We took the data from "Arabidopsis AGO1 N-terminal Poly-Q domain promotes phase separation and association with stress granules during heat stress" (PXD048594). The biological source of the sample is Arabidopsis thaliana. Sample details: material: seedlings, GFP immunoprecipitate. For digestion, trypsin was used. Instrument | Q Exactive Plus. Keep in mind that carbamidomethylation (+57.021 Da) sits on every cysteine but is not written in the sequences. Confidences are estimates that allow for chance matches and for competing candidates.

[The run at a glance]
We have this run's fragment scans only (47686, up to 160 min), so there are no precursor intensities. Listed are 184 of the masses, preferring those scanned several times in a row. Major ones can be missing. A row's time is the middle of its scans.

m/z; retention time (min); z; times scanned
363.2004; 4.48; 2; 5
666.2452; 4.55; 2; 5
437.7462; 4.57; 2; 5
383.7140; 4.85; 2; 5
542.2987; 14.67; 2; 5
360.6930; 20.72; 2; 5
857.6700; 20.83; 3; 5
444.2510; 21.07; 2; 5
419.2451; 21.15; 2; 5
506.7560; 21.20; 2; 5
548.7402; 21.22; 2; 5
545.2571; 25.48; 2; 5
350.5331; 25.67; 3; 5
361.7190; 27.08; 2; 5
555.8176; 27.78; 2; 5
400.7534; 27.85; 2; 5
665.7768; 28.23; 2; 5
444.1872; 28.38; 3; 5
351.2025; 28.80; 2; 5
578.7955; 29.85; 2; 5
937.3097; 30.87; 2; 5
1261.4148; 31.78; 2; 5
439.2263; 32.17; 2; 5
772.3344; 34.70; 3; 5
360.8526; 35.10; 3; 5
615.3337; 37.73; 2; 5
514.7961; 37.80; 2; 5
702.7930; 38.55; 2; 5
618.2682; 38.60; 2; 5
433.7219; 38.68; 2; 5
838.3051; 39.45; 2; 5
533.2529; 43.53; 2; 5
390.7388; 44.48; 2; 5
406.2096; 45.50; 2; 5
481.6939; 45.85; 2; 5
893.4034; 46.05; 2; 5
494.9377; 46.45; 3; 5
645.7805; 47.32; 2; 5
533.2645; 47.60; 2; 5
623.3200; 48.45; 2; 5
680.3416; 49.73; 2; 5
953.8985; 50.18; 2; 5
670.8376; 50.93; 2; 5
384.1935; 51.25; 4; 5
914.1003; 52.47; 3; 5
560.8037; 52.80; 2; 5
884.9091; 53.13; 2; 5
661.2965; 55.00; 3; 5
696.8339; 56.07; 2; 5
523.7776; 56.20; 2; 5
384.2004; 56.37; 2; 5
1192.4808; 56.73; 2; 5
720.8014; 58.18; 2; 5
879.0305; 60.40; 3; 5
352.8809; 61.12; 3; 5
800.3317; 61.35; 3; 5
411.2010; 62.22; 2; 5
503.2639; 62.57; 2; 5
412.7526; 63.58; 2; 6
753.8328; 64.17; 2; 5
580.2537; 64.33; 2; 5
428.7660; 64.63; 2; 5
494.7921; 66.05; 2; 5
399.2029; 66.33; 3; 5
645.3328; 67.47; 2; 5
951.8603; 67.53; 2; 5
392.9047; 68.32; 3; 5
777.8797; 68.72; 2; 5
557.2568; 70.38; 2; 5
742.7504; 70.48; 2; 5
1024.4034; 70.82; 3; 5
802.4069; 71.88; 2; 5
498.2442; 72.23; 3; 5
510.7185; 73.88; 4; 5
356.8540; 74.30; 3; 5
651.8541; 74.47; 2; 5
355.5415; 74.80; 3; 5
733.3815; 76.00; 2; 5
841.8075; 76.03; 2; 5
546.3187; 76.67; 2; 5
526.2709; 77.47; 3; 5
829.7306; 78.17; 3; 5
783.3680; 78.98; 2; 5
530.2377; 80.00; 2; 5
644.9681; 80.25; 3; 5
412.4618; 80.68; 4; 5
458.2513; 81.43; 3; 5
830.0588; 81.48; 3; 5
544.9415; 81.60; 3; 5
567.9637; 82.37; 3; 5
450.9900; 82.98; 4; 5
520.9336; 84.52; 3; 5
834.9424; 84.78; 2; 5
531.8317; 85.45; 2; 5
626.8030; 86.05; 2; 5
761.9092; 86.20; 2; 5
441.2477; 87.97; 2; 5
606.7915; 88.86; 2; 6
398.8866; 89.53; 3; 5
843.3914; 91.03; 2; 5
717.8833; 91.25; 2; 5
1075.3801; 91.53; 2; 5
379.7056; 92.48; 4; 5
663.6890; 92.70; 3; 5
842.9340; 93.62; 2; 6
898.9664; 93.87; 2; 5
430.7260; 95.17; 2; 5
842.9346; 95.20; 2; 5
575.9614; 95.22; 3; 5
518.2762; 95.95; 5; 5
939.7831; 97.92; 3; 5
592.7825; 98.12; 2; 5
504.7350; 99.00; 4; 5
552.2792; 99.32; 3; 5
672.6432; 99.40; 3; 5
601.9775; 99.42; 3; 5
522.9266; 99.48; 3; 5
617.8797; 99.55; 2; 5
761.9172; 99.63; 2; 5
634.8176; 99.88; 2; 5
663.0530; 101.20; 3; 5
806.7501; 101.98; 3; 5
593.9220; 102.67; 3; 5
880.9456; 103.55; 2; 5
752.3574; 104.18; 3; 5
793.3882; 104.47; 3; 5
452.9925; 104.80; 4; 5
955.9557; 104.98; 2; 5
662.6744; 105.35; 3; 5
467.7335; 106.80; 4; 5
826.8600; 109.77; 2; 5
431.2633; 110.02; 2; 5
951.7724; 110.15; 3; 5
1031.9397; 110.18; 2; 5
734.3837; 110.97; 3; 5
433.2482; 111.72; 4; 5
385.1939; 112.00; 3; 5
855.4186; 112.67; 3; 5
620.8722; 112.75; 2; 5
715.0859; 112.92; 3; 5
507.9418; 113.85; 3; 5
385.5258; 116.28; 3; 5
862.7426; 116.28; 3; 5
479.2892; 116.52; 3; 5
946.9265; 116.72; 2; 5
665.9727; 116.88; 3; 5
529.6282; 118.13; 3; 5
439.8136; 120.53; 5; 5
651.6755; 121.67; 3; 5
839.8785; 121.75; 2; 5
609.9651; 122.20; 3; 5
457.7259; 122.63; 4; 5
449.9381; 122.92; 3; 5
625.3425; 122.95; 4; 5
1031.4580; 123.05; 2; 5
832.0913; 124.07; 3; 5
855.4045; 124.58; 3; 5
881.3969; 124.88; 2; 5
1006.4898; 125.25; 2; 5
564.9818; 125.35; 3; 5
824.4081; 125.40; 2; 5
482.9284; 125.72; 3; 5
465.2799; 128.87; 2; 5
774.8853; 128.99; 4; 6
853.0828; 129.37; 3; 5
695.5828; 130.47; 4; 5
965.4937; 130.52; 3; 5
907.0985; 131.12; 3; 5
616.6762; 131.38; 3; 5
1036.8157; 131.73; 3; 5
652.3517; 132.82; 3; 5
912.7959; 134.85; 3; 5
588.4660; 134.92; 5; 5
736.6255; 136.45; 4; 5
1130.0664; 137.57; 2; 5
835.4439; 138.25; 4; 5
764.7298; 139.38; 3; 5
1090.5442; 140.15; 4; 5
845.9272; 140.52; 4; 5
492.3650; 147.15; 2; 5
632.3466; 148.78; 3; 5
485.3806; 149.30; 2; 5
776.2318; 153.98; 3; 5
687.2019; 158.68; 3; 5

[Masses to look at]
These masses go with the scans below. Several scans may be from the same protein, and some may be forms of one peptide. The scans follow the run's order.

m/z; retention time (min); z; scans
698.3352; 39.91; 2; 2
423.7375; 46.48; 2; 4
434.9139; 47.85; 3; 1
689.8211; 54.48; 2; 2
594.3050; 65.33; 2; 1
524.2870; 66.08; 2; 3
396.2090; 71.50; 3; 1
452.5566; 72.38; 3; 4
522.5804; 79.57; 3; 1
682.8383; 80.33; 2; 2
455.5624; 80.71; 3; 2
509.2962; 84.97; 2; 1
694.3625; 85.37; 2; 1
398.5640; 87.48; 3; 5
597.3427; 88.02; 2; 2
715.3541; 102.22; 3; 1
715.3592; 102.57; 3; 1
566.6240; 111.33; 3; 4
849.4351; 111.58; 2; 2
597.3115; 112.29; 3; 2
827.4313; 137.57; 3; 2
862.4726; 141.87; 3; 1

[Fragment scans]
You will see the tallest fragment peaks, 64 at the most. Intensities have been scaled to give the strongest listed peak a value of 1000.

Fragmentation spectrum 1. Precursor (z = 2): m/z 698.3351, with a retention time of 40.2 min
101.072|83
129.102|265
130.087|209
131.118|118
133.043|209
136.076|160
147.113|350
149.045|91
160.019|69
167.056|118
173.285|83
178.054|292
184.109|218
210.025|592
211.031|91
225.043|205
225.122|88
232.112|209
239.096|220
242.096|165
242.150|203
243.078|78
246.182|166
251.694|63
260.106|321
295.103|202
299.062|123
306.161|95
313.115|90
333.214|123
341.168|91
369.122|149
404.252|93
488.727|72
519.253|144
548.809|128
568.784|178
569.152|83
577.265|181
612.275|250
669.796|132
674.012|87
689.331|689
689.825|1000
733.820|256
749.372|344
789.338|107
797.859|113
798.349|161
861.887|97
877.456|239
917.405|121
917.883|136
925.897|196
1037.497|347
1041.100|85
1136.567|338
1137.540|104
First choice: QMVCKSEEASVK, 99%
Labelled peaks: a1+ (101.072), y1-H2O+ (129.102), y1-NH3+ (130.087), imm(C(cam)) (133.043), y1+ (147.113), a2+ (232.112), b2-H2O+ (242.096), b2-NH3+ (243.078), y2+ (246.182), b2+ (260.106), y3+ (333.214), b3-H2O+ (341.168), y4+ (404.252), y9++ (519.253), y10++ (568.784), precursor-H2O++ (689.331), precursor-NH3++ (689.825), y7+ (749.372), y8+ (877.456), y9+ (1037.497), y10+ (1136.567)

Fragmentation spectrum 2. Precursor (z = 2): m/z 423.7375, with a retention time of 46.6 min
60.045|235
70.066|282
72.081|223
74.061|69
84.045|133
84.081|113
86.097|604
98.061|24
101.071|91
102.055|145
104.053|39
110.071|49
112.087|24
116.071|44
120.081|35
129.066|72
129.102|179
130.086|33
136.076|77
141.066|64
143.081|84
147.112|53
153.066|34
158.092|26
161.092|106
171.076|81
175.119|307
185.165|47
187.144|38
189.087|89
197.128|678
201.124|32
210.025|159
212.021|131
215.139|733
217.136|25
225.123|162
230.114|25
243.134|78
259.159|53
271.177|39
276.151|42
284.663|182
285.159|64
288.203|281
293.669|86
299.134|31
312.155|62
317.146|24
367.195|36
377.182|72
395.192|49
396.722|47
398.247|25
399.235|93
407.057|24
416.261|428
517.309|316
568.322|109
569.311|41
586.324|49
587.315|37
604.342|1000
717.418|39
First choice: ELSTQLR, 99%
Labelled peaks: imm(S) (60.045), imm(T) (74.061), imm(E-H2O) (84.045), imm(L/I) (86.097), imm(Q) (101.071), a1+ (102.055), imm(R-NH3) (112.087), y1-NH3+ (158.092), int ST-CO (161.092), int ST-H2O (171.076), y1+ (175.119), int ST (189.087), int LS (201.124), a2+ (215.139), b2-H2O+ (225.123), int TQ (230.114), b2+ (243.134), y4++ (259.159), y2-NH3+ (271.177), y2+ (288.203), y5-H2O++ (293.669), int STQ-H2O (299.134), b3-H2O+ (312.155), int STQ (317.146), y3-NH3+ (399.235), y3+ (416.261), y4+ (517.309), y5-NH3+ (587.315), y5+ (604.342), y6+ (717.418)

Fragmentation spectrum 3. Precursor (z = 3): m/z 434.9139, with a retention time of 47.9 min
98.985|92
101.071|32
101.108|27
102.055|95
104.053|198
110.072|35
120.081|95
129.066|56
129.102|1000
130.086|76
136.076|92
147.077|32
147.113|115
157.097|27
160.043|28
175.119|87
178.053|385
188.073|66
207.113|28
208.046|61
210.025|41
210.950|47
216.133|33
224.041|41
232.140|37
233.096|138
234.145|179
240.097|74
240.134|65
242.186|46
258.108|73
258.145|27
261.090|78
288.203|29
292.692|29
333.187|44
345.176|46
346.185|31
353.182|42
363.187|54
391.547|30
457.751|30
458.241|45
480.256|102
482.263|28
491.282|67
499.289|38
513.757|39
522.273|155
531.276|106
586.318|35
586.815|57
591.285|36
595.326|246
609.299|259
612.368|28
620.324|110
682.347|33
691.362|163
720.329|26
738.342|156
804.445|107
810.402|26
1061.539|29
First choice: LKEQLAEKESK, 99%
Labelled peaks: imm(Q) (101.071), imm(K) (101.108), imm(E) (102.055), y1-H2O+ (129.102), y1-NH3+ (130.086), y1+ (147.113), y2-H2O+ (216.133), y2+ (234.145), b2+ (242.186), y3-H2O+ (345.176), y6++ (346.185), y3+ (363.187), y8-H2O++ (457.751), y8-NH3++ (458.241), b4-NH3+ (482.263), y4+ (491.282), b4+ (499.289), y9-H2O++ (522.273), y9++ (531.276), y10-H2O++ (586.318), y10-NH3++ (586.815), y10++ (595.326), b5+ (612.368), y5+ (620.324), y6+ (691.362), y7+ (804.445), y9+ (1061.539)

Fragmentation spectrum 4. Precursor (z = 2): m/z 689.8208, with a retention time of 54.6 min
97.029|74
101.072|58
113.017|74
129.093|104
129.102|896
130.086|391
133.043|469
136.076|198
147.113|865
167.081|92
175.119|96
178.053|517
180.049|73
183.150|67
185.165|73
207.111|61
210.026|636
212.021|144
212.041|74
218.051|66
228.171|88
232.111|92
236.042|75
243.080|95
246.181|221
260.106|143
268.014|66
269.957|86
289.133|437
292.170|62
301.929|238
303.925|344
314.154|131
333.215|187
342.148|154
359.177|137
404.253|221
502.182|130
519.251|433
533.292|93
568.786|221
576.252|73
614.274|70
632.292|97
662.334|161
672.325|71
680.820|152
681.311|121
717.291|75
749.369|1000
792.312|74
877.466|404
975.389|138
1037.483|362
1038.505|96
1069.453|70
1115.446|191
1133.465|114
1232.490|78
Relative to scan 1, this peptide measures about 17.03 Da lighter. Shared peaks include scan 1's y2+, y3+, y4+, y7+, y8+, y9+, y9++ and y10++. Moved by the same mass: that scan's b2+ to 243.080.
First choice: [-17.0265]-QMVCKSEEASVK, 99%
Labelled peaks: imm(Q) (101.072), y1-H2O+ (129.102), y1-NH3+ (130.086), imm(C(cam)) (133.043), y1+ (147.113), y2-H2O+ (228.171), int VC-CO (232.111), b2+ (243.080), y2+ (246.181), int VC (260.106), int CK (289.133), a3+ (314.154), y3+ (333.215), b3+ (342.148), y4+ (404.253), b4+ (502.182), y9++ (519.251), y5+ (533.292), y10++ (568.786), y6+ (662.334), precursor-H2O++ (680.820), precursor-NH3++ (681.311), y7+ (749.369), y8+ (877.466), b8+ (975.389), y9+ (1037.483), b10-H2O+ (1115.446), b10+ (1133.465)

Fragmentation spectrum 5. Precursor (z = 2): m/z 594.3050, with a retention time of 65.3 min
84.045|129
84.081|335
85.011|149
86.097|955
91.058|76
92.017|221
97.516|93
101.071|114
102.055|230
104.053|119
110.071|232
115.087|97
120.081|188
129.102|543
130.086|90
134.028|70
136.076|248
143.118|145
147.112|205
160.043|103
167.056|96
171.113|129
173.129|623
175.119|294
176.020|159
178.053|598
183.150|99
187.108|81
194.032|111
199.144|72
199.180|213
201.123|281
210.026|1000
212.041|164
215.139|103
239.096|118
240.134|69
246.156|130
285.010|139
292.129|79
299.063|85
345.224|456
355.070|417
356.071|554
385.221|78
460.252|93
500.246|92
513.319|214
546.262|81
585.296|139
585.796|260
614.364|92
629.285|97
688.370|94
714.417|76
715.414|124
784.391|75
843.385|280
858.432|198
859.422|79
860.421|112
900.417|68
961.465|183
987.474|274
First choice: RLDDEVN[+0.9840]GLR, 80%
Labelled peaks: imm(E-H2O) (84.045), imm(L/I) (86.097), imm(E) (102.055), y1+ (175.119), y3+ (345.224), b3+ (385.221), y4+ (460.252), b4+ (500.246), precursor-H2O++ (585.296), precursor-NH3++ (585.796), b5+ (629.285), y6+ (688.370), b7+ (843.385), b8+ (900.417)

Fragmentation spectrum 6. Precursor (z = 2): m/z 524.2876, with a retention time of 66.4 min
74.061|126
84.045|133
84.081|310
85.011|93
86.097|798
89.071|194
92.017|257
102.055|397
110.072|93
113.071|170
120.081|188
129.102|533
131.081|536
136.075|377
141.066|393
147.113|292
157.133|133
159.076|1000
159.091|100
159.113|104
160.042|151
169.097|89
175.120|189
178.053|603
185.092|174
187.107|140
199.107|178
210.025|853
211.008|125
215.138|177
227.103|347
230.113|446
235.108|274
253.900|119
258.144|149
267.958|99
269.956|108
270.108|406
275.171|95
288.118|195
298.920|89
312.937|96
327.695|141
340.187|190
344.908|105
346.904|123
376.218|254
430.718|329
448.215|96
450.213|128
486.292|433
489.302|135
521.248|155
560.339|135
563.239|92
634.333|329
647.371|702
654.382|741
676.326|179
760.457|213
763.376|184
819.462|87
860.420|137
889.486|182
First choice: GTELSALTQK, 99%
Labelled peaks: imm(T) (74.061), imm(E-H2O) (84.045), imm(K-NH3) (84.081), imm(L/I) (86.097), imm(E) (102.055), y1-H2O+ (129.102), a2+ (131.081), b2-H2O+ (141.066), y1+ (147.113), b2+ (159.076), y2-NH3+ (258.144), b3-H2O+ (270.108), y2+ (275.171), b3+ (288.118), y3+ (376.218), y4+ (489.302), y5+ (560.339), y6+ (647.371), y7+ (760.457)

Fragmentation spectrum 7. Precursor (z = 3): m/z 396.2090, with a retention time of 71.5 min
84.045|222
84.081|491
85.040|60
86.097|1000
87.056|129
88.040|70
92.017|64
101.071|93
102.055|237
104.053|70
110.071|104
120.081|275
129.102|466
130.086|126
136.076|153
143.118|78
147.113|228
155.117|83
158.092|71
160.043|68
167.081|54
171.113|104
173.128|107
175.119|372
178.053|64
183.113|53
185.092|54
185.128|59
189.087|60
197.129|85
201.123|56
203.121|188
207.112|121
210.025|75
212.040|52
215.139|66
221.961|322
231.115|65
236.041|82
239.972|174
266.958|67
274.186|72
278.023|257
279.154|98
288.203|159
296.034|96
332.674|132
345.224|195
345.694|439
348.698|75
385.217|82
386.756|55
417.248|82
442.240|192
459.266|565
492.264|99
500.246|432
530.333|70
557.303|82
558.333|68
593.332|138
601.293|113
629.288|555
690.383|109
First choice: RLDDEVNGLR, 99%
Labelled peaks: imm(E-H2O) (84.045), imm(L/I) (86.097), imm(N) (87.056), imm(D) (88.040), imm(E) (102.055), y1-NH3+ (158.092), y1+ (175.119), y2+ (288.203), y3+ (345.224), b3+ (385.217), y4-NH3+ (442.240), y4+ (459.266), b4+ (500.246), y5+ (558.333), a5+ (601.293), b5+ (629.288)

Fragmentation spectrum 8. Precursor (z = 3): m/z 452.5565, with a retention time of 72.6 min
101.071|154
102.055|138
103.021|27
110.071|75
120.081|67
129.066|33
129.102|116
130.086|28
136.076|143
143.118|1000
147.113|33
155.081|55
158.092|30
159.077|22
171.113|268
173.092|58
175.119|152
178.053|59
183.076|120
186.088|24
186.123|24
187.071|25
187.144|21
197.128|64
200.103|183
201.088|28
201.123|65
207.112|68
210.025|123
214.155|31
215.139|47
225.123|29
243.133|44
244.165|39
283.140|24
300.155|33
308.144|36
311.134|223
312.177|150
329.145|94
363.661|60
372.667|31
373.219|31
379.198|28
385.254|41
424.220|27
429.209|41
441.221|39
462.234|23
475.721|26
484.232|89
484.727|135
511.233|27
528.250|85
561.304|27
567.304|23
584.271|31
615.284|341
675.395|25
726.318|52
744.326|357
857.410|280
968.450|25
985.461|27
First choice: GLEAQLESSEHR, 99%
Labelled peaks: imm(Q) (101.071), imm(E) (102.055), imm(H) (110.071), a2+ (143.118), y1-NH3+ (158.092), b2+ (171.113), int EA-CO (173.092), y1+ (175.119), int EA-H2O (183.076), int AQ (200.103), int EA (201.088), int LE-CO (215.139), int LE-H2O (225.123), int LE (243.133), b3+ (300.155), y5++ (308.144), int EAQ-H2O (311.134), y2+ (312.177), int EAQ (329.145), y6-H2O++ (363.661), y6++ (372.667), y7++ (429.209), y3+ (441.221), y8-H2O++ (484.232), y8-NH3++ (484.727), y4+ (528.250), y10-H2O++ (584.271), y5+ (615.284), y6-H2O+ (726.318), y6+ (744.326), y7+ (857.410), y8-NH3+ (968.450), y8+ (985.461)

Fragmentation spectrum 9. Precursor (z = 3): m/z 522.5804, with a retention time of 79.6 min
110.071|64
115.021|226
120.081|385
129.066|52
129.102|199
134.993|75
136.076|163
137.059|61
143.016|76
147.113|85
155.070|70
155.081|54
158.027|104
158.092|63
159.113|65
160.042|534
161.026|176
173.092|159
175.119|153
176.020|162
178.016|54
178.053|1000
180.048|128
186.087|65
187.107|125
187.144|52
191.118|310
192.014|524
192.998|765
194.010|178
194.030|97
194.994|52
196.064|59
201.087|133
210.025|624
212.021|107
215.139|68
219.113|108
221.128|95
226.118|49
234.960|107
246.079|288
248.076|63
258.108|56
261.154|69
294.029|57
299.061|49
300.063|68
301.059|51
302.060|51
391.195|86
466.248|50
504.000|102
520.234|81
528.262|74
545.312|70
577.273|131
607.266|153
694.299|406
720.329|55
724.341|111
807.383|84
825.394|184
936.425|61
First choice: AESTIQELSSESER, 90%
Labelled peaks: y1-NH3+ (158.092), a2+ (173.092), y1+ (175.119), b2+ (201.087), y3+ (391.195), y4+ (520.234), y5+ (607.266), y6+ (694.299), y7+ (807.383), y8+ (936.425)

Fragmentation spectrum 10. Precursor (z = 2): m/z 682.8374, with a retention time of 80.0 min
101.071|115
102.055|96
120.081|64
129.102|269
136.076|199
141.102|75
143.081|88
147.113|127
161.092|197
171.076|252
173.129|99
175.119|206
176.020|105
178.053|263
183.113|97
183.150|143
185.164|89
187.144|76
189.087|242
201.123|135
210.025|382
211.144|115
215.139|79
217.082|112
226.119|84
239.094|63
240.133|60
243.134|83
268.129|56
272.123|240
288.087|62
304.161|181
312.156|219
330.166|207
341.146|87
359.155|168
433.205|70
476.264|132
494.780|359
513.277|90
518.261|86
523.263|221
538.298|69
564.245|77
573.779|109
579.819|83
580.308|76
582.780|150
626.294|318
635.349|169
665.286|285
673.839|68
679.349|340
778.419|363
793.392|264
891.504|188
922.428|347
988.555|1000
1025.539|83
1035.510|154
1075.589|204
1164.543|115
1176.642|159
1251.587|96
First choice: ISELEKTMEER, 99%
Labelled peaks: imm(E) (102.055), a2+ (173.129), y1+ (175.119), b2-H2O+ (183.113), b2+ (201.123), y2+ (304.161), b3-H2O+ (312.156), b3+ (330.166), y3+ (433.205), y8++ (518.261), y4+ (564.245), y9-H2O++ (573.779), y9++ (582.780), y10++ (626.294), y5+ (665.286), precursor-H2O++ (673.839), y6+ (793.392), y7+ (922.428), y8+ (1035.510), y9+ (1164.543), y10+ (1251.587)

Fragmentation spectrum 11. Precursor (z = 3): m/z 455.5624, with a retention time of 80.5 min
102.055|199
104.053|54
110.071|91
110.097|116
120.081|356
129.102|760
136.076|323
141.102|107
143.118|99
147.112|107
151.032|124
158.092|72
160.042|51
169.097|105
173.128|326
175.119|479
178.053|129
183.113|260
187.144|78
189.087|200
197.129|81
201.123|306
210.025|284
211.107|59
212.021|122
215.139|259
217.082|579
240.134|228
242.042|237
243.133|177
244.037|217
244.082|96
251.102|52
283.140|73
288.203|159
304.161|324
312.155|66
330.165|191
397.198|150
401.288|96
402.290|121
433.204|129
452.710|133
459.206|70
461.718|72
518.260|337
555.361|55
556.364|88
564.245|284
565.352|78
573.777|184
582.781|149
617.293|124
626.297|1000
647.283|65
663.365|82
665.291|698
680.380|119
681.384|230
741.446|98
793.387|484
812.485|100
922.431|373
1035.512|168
Same neutral mass as scan 10, at another charge and at about the same time. The peaks in common include that scan's y4+, y5+, y6+, y7+, y8+, y8++, y9++ and y10++.
First choice: ISELEKTMEER, 99%
Labelled peaks: imm(E) (102.055), imm(M) (104.053), y1-NH3+ (158.092), a2+ (173.128), y1+ (175.119), b2-H2O+ (183.113), int SE-CO (189.087), b2+ (201.123), int EL-CO (215.139), int SE (217.082), int EL (243.133), y2+ (304.161), b3-H2O+ (312.155), b3+ (330.165), y6++ (397.198), y3+ (433.204), y7-H2O++ (452.710), int SELE (459.206), y7++ (461.718), y8++ (518.260), y4+ (564.245), y9-H2O++ (573.777), y9++ (582.781), y10-H2O++ (617.293), y10++ (626.297), y5-H2O+ (647.283), y5+ (665.291), y6+ (793.387), y7+ (922.431), y8+ (1035.512)

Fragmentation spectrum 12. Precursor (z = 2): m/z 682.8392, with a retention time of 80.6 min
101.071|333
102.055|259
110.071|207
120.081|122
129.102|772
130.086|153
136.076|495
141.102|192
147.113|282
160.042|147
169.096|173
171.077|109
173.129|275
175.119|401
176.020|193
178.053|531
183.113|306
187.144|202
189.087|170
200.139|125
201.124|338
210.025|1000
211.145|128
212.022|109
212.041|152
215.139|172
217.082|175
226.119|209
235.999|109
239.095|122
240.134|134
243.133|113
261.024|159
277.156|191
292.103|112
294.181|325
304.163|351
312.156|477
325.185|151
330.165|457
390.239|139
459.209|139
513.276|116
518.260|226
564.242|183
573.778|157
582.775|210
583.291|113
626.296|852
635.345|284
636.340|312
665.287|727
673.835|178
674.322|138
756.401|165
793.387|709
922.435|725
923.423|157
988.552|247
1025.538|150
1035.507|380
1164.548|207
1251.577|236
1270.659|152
The same neutral mass as scan 11, in a different charge state and at about the same time. The peaks in common include scan 11's y4+, y5+, y6+, y7+, y8+, y8++, y9++ and y10++.
First choice: ISELEKTMEER, 99%
Labelled peaks: imm(E) (102.055), a2+ (173.129), y1+ (175.119), b2-H2O+ (183.113), int SE-CO (189.087), b2+ (201.124), int EL-CO (215.139), int SE (217.082), int EL (243.133), y2+ (304.163), b3-H2O+ (312.156), b3+ (330.165), int SELE (459.209), y8++ (518.260), y4+ (564.242), y9-H2O++ (573.778), y9++ (582.775), y10++ (626.296), y5+ (665.287), precursor-H2O++ (673.835), precursor-NH3++ (674.322), y6+ (793.387), y7+ (922.435), y8+ (1035.507), y9+ (1164.548), y10+ (1251.577)

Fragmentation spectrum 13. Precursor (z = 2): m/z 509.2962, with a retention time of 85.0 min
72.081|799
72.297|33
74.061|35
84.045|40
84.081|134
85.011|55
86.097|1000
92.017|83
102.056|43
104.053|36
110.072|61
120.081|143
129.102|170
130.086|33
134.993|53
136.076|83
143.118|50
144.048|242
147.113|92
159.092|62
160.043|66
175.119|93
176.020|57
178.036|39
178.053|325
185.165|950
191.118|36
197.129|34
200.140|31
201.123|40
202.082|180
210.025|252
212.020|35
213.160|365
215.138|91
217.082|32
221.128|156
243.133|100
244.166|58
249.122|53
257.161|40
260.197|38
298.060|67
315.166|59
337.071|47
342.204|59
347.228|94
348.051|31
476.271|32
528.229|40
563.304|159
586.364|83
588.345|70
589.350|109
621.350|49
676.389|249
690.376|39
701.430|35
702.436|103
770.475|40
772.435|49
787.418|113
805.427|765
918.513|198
First choice: VLELSESLK, 99%
Labelled peaks: imm(V) (72.081), imm(E-H2O) (84.045), imm(K-NH3) (84.081), imm(L/I) (86.097), imm(E) (102.056), y1-H2O+ (129.102), y1-NH3+ (130.086), y1+ (147.113), a2+ (185.165), int LS (201.123), b2+ (213.160), int LE-CO (215.138), int SE (217.082), int LE (243.133), y2+ (260.197), b3+ (342.204), y3+ (347.228), y4+ (476.271), y5+ (563.304), y6+ (676.389), y7-H2O+ (787.418), y7+ (805.427), y8+ (918.513)

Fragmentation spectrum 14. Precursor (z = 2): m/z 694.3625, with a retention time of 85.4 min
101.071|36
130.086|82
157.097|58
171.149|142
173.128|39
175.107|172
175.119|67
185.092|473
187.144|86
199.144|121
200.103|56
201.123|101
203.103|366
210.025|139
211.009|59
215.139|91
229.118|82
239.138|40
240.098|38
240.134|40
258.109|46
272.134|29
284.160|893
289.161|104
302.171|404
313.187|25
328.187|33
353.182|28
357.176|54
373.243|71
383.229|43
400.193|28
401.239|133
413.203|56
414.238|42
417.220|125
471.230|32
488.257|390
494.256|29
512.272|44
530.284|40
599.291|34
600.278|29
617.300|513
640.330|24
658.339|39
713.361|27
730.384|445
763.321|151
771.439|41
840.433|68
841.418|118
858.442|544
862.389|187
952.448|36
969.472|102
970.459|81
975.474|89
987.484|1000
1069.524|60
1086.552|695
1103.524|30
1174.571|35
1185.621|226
First choice: TTVVEQLEAQNR, 99%
Labelled peaks: imm(Q) (101.071), int VV-CO (171.149), int TV-CO (173.128), a2+ (175.107), y1+ (175.119), b2-H2O+ (185.092), int VV (199.144), int AQ (200.103), int TV (201.123), b2+ (203.103), int VE (229.118), int EQ-H2O (240.098), int EQ (258.109), y2-NH3+ (272.134), b3-H2O+ (284.160), y2+ (289.161), b3+ (302.171), int VVE (328.187), int VEQ (357.176), a4+ (373.243), b4-H2O+ (383.229), y3-NH3+ (400.193), b4+ (401.239), y3+ (417.220), y4-NH3+ (471.230), y4+ (488.257), b5-H2O+ (512.272), b5+ (530.284), y5-H2O+ (599.291), y5-NH3+ (600.278), y5+ (617.300), b6-H2O+ (640.330), b6+ (658.339), y6-NH3+ (713.361), y6+ (730.384), y7-H2O+ (840.433), y7-NH3+ (841.418), y7+ (858.442), y8-H2O+ (969.472), y8-NH3+ (970.459), y8+ (987.484), y9-NH3+ (1069.524), y9+ (1086.552), y10+ (1185.621)
Likely also present: TLAQIVGSEDEAR/2 at m/z 694.86, with b2+ (215.139), b4+ (414.238), y7+ (763.321), y8+ (862.389), y9+ (975.474), y11+ (1174.571)

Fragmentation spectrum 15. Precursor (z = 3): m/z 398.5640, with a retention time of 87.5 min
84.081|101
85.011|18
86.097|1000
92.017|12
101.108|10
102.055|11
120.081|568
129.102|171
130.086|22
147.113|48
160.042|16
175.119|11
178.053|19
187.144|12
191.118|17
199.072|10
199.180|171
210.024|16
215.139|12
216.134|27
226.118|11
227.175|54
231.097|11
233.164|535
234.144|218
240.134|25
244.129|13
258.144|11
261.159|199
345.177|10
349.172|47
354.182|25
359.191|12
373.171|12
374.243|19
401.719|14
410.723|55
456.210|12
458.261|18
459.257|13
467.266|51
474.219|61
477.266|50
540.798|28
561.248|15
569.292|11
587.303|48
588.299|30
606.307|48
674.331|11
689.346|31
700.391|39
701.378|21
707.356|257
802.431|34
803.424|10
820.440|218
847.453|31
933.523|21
First choice: LFLLTEKDSK, 99%
Labelled peaks: imm(K-NH3) (84.081), imm(L/I) (86.097), imm(K) (101.108), imm(E) (102.055), imm(F) (120.081), y1-H2O+ (129.102), y1-NH3+ (130.086), y1+ (147.113), int LT-CO (187.144), int LL-CO (199.180), int LT (215.139), y2-H2O+ (216.134), int LL (227.175), int TE (231.097), a2+ (233.164), y2+ (234.144), int EK-H2O (240.134), int KD (244.129), int EK (258.144), b2+ (261.159), y6-H2O++ (345.177), y3+ (349.172), y6++ (354.182), int TEK (359.191), int EKD (373.171), b3+ (374.243), y7-H2O++ (401.719), y7++ (410.723), y8-H2O++ (458.261), y4-H2O+ (459.257), y8++ (467.266), int TEKD (474.219), y4+ (477.266), y9++ (540.798), y5-H2O+ (588.299), y5+ (606.307), y6-H2O+ (689.346), y6+ (707.356), y7-H2O+ (802.431), y7+ (820.440), y8+ (933.523)

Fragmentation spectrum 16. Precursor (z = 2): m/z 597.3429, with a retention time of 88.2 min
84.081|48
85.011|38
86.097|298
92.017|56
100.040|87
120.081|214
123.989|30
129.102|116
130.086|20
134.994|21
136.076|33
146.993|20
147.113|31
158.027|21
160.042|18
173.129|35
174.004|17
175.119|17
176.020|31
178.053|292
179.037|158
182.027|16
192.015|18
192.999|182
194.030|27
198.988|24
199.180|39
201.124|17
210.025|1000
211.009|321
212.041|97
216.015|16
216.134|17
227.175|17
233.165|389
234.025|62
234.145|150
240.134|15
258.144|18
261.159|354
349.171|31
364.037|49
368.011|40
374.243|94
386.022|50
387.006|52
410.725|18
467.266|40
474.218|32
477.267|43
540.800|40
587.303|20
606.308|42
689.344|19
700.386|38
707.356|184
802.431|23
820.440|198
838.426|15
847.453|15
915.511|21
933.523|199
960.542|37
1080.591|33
Same neutral mass as scan 15, in a different charge state. Recurring here: scan 15's y4+, y5+, y6+, y7+, y7++, y8+, y8++ and y9++.
First choice: LFLLTEKDSK, 99%
Labelled peaks: imm(K-NH3) (84.081), imm(L/I) (86.097), imm(F) (120.081), y1-H2O+ (129.102), y1-NH3+ (130.086), y1+ (147.113), int LL-CO (199.180), y2-H2O+ (216.134), int LL (227.175), a2+ (233.165), y2+ (234.145), int EK-H2O (240.134), int EK (258.144), b2+ (261.159), y3+ (349.171), b3+ (374.243), y7++ (410.725), y8++ (467.266), int TEKD (474.218), y4+ (477.267), y9++ (540.800), y5+ (606.308), y6-H2O+ (689.344), y6+ (707.356), y7-H2O+ (802.431), y7+ (820.440), y8-H2O+ (915.511), y8+ (933.523), b8+ (960.542), y9+ (1080.591)

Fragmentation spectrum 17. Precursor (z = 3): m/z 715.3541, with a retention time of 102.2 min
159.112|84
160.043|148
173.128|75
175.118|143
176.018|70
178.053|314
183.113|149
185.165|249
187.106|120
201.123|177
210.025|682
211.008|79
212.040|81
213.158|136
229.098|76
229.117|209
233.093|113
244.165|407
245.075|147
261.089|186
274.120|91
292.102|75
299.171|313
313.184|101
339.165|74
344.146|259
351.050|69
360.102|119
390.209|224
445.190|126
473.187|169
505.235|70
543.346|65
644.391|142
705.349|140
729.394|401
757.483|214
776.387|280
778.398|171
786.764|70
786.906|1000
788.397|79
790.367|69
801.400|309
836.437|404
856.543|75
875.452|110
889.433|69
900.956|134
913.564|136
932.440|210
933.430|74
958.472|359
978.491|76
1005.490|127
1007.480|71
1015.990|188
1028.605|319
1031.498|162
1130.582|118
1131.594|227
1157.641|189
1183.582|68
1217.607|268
First choice: LDDEVN[+0.9840]GLRQQVASLDSQR, 99%
Labelled peaks: y1+ (175.118), a2+ (201.123), b2+ (229.117), int DE (245.075), int QVA (299.171), b3+ (344.146), int DDE (360.102), y3+ (390.209), a4+ (445.190), b4+ (473.187), y4+ (505.235), y6+ (705.349), y13++ (729.394), y7+ (776.387), y14-NH3++ (778.398), y14++ (786.906), y15++ (836.437), y8+ (875.452), y16++ (900.956), y17++ (958.472), y18-NH3++ (1007.480), y18++ (1015.990)

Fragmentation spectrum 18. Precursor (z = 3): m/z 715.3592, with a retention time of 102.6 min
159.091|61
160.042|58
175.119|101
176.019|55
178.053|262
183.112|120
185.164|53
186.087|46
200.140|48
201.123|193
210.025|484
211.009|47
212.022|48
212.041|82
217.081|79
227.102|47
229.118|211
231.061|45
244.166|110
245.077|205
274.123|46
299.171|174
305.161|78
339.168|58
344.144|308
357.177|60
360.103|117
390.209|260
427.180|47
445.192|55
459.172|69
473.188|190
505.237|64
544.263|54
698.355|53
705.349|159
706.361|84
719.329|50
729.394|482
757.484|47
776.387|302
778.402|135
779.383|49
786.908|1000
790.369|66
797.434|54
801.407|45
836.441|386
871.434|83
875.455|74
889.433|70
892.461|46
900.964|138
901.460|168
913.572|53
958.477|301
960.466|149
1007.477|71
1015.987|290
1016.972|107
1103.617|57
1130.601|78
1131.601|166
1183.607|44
The same precursor as scan 17 and at about the same time. Shared peaks include scan 17's y7+, y8+, y13++, y14++, y15++, y16++, y17++ and y18++.
First choice: LDDEVN[+0.9840]GLRQQVASLDSQR, 99%
Labelled peaks: y1+ (175.119), a2+ (201.123), int DE-CO (217.081), b2+ (229.118), int DD (231.061), int DE (245.077), int QVA (299.171), b3+ (344.144), int DDE (360.103), y3+ (390.209), a4+ (445.192), int DDEV (459.172), b4+ (473.188), y4+ (505.237), y6+ (705.349), y13++ (729.394), y7+ (776.387), y14-NH3++ (778.402), y14++ (786.908), y15++ (836.441), y8+ (875.455), y16++ (900.964), y16++ M+1 (901.460), y17++ (958.477), y18-NH3++ (1007.477), y18++ (1015.987)

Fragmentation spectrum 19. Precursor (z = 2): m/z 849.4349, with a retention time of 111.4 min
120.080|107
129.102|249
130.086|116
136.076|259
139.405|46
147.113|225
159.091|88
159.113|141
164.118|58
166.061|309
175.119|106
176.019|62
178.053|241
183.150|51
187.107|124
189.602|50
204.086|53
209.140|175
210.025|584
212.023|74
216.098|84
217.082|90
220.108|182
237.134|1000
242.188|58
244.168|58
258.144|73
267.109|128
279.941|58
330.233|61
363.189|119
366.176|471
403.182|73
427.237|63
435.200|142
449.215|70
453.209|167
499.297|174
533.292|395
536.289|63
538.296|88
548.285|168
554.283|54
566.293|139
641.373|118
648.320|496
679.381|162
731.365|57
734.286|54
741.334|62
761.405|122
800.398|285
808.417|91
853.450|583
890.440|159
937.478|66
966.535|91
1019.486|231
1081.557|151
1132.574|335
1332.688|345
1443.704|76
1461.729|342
First choice: VHESILEEIN[+0.9840]GLSEK, 99%
Labelled peaks: y1-H2O+ (129.102), y1-NH3+ (130.086), y1+ (147.113), a2+ (209.140), int ES (217.082), b2+ (237.134), y2-H2O+ (258.144), int HE (267.109), y3+ (363.189), b3+ (366.176), b4-H2O+ (435.200), b4+ (453.209), y5+ (533.292), a5+ (538.296), b5-H2O+ (548.285), b5+ (566.293), y6+ (648.320), b6+ (679.381), y13++ (731.365), y7+ (761.405), b7+ (808.417), y8+ (890.440), y9+ (1019.486), y10+ (1132.574), y12+ (1332.688), y13+ (1461.729)

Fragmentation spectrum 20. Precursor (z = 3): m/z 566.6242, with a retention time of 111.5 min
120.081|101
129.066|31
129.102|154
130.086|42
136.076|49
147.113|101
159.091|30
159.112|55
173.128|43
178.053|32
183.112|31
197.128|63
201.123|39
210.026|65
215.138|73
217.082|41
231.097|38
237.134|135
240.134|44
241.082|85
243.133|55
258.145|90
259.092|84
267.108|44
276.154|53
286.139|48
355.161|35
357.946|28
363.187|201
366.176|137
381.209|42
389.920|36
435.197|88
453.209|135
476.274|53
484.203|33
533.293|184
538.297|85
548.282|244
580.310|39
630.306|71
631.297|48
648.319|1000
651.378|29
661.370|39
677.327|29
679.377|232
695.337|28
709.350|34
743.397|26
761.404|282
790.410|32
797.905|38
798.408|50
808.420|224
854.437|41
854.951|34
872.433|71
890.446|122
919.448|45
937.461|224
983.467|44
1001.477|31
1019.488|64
Same neutral mass as scan 19, in a different charge state and at about the same time. Shared peaks include that scan's b7+, y1+, y3+, y5+, y6+, y7+, y8+ and y9+.
First choice: VHESILEEIN[+0.9840]GLSEK, 98%
Labelled peaks: y1-H2O+ (129.102), y1-NH3+ (130.086), y1+ (147.113), int SI-CO (173.128), int SI-H2O (183.112), int SI (201.123), int LE-CO (215.138), int ES (217.082), int EE-CO (231.097), b2+ (237.134), int EE-H2O (241.082), int LE (243.133), y2-H2O+ (258.145), int EE (259.092), int HE (267.108), y2+ (276.154), int IN[+0.9840]G (286.139), y3+ (363.187), b3+ (366.176), y7++ (381.209), b4-H2O+ (435.197), b4+ (453.209), y4+ (476.274), y5+ (533.293), b5-H2O+ (548.282), y6-H2O+ (630.306), y6-NH3+ (631.297), y6+ (648.319), a6+ (651.378), b6-H2O+ (661.370), b6+ (679.377), y7-H2O+ (743.397), y7+ (761.404), b7-H2O+ (790.410), b7+ (808.420), y8-H2O+ (872.433), y8+ (890.446), b8-H2O+ (919.448), b8+ (937.461), y9-H2O+ (1001.477), y9+ (1019.488)

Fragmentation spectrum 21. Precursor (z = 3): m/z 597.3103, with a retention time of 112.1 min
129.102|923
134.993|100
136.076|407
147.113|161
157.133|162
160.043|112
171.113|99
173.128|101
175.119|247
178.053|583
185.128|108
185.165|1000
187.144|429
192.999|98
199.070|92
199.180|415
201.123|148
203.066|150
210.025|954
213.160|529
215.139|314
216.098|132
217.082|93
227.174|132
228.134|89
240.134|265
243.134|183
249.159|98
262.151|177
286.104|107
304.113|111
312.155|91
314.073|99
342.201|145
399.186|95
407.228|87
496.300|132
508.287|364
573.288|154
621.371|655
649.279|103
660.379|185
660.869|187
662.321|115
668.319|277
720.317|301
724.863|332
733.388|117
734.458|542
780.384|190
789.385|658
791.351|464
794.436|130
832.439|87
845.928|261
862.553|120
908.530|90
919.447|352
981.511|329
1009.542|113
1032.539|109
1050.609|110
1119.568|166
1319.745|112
Against scan 13, the neutral mass is about 772.33 Da heavier. Shared peaks include scan 13's b2+ and b3+. Shifted by that mass: scan 13's y1+ to 919.447 (y8+ here), y2+ to 1032.539 (y9+ here), y3+ to 1119.568 (y10+ here).
First choice: VLELSESLKAAEEESR, 99%
Labelled peaks: y1+ (175.119), a2+ (185.165), b2+ (213.160), y2+ (262.151), int SES-H2O (286.104), int SES (304.113), b3+ (342.201), y5+ (649.279), y12++ (668.319), y6+ (720.317), y13++ (724.863), y14-H2O++ (780.384), y14++ (789.385), y7+ (791.351), y15++ (845.928), y8+ (919.447), y9+ (1032.539), y10+ (1119.568)

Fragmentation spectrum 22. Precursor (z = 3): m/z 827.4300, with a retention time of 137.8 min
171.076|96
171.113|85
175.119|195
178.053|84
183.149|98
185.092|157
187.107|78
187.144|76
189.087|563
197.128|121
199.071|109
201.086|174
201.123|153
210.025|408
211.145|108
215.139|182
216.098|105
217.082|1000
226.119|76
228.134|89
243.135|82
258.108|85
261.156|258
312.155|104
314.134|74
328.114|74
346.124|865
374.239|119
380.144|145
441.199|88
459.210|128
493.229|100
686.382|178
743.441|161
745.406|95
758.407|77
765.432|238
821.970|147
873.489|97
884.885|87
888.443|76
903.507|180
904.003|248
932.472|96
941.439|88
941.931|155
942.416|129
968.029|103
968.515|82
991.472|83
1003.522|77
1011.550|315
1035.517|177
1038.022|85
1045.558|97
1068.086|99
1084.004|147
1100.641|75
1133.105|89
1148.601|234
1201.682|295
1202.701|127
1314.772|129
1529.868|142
First choice: SEEISEYLSQITNLKEEIINK, 99%
Labelled peaks: int IT-CO (187.144), a2+ (189.087), int IT-H2O (197.128), b2-H2O+ (199.071), int IS (201.123), int IT (215.139), int SQ (216.098), b2+ (217.082), int NL (228.134), int EI (243.135), y2+ (261.156), b3-H2O+ (328.114), b3+ (346.124), y3+ (374.239), int SEY (380.144), b4-H2O+ (441.199), b4+ (459.210), int ISEY (493.229), y6+ (745.406), y13++ (765.432), y14++ (821.970), y7+ (873.489), y15++ (903.507), y15++ M+1 (904.003), y16++ (968.029), y17++ (1011.550), y18++ (1068.086), y9+ (1100.641), y10+ (1201.682), y11+ (1314.772), y13+ (1529.868)

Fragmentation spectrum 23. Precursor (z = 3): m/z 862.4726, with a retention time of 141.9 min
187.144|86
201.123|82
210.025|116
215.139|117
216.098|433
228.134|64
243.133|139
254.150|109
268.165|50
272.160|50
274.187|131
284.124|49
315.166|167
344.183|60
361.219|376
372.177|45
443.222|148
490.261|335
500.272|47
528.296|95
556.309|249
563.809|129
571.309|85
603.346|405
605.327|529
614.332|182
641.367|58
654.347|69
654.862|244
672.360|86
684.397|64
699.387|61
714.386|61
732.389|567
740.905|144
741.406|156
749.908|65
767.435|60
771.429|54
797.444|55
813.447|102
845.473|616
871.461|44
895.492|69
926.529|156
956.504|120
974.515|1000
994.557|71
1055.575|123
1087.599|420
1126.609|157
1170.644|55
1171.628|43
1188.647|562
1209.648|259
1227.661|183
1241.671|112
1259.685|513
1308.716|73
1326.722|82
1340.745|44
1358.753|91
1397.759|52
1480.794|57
First choice: SQVQIKELEATVATLELELESVR, 99%
Labelled peaks: int TL-CO (187.144), int TV (201.123), int TL (215.139), b2+ (216.098), int QV (228.134), int EL (243.133), int ATV-H2O (254.150), int ATV (272.160), y2+ (274.187), b3+ (315.166), int TLE (344.183), y3+ (361.219), int ELE (372.177), b4+ (443.222), y4+ (490.261), int KELE (500.272), b9++ (528.296), b5+ (556.309), b10++ (563.809), y5+ (603.346), b11-H2O++ (605.327), b11++ (614.332), b12-H2O++ (654.862), b6+ (684.397), b13++ (699.387), y6+ (732.389), b14-H2O++ (740.905), b14-H2O++ M+1 (741.406), b14++ (749.908), b15-H2O++ (797.444), b7+ (813.447), y7+ (845.473), b8+ (926.529), y8-H2O+ (956.504), y8+ (974.515), b9+ (1055.575), y9+ (1087.599), b10+ (1126.609), y10-H2O+ (1170.644), y10-NH3+ (1171.628), y10+ (1188.647), b11-H2O+ (1209.648), b11+ (1227.661), y11-H2O+ (1241.671), y11+ (1259.685), b12-H2O+ (1308.716), b12+ (1326.722), y12-H2O+ (1340.745), y12+ (1358.753), b13+ (1397.759), b14-H2O+ (1480.794)

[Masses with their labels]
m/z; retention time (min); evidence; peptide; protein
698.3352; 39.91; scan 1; QMVCKSEEASVK; CIP1
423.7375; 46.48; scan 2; ELSTQLR; CIP1
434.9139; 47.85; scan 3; LKEQLAEKESK; CIP1
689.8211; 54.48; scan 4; [-17.0265]-QMVCKSEEASVK; CIP1
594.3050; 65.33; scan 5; RLDDEVN[+0.9840]GLR (uncertain); CIP1, if the peptide is right
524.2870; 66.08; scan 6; GTELSALTQK; CIP1
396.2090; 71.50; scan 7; RLDDEVNGLR; CIP1
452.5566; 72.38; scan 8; GLEAQLESSEHR; CIP1
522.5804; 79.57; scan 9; AESTIQELSSESER; CIP1
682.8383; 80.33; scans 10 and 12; ISELEKTMEER; CIP1
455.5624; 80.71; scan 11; ISELEKTMEER; CIP1
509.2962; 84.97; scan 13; VLELSESLK; CIP1
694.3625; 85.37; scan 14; TTVVEQLEAQNR; CIP1
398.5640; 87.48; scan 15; LFLLTEKDSK; CIP1
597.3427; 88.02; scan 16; LFLLTEKDSK; CIP1
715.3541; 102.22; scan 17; LDDEVN[+0.9840]GLRQQVASLDSQR; CIP1
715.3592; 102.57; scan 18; LDDEVN[+0.9840]GLRQQVASLDSQR; CIP1
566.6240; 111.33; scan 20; VHESILEEIN[+0.9840]GLSEK; CIP1
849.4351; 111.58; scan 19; VHESILEEIN[+0.9840]GLSEK; CIP1
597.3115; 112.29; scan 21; VLELSESLKAAEEESR; CIP1
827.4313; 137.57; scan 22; SEEISEYLSQITNLKEEIINK; CIP1
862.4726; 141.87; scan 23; SQVQIKELEATVATLELELESVR; CIP1

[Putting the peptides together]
- Scans 1, 2, 3, 4, 6, 7, 8, 9, 10, 11, 12, 13, 14, 15, 16, 17, 18, 19, 20, 21, 22 and 23: 16 peptides of COP1-interactive protein 1 (CIP1, F4JZY1). These scans cover residues 901-914, 939-973, 1003-1046, 1060-1071, 1077-1097, 1136-1147, 1150-1169, 1180-1200 and 1203-1217 of its 1586 residues. Scan 5 may belong here too.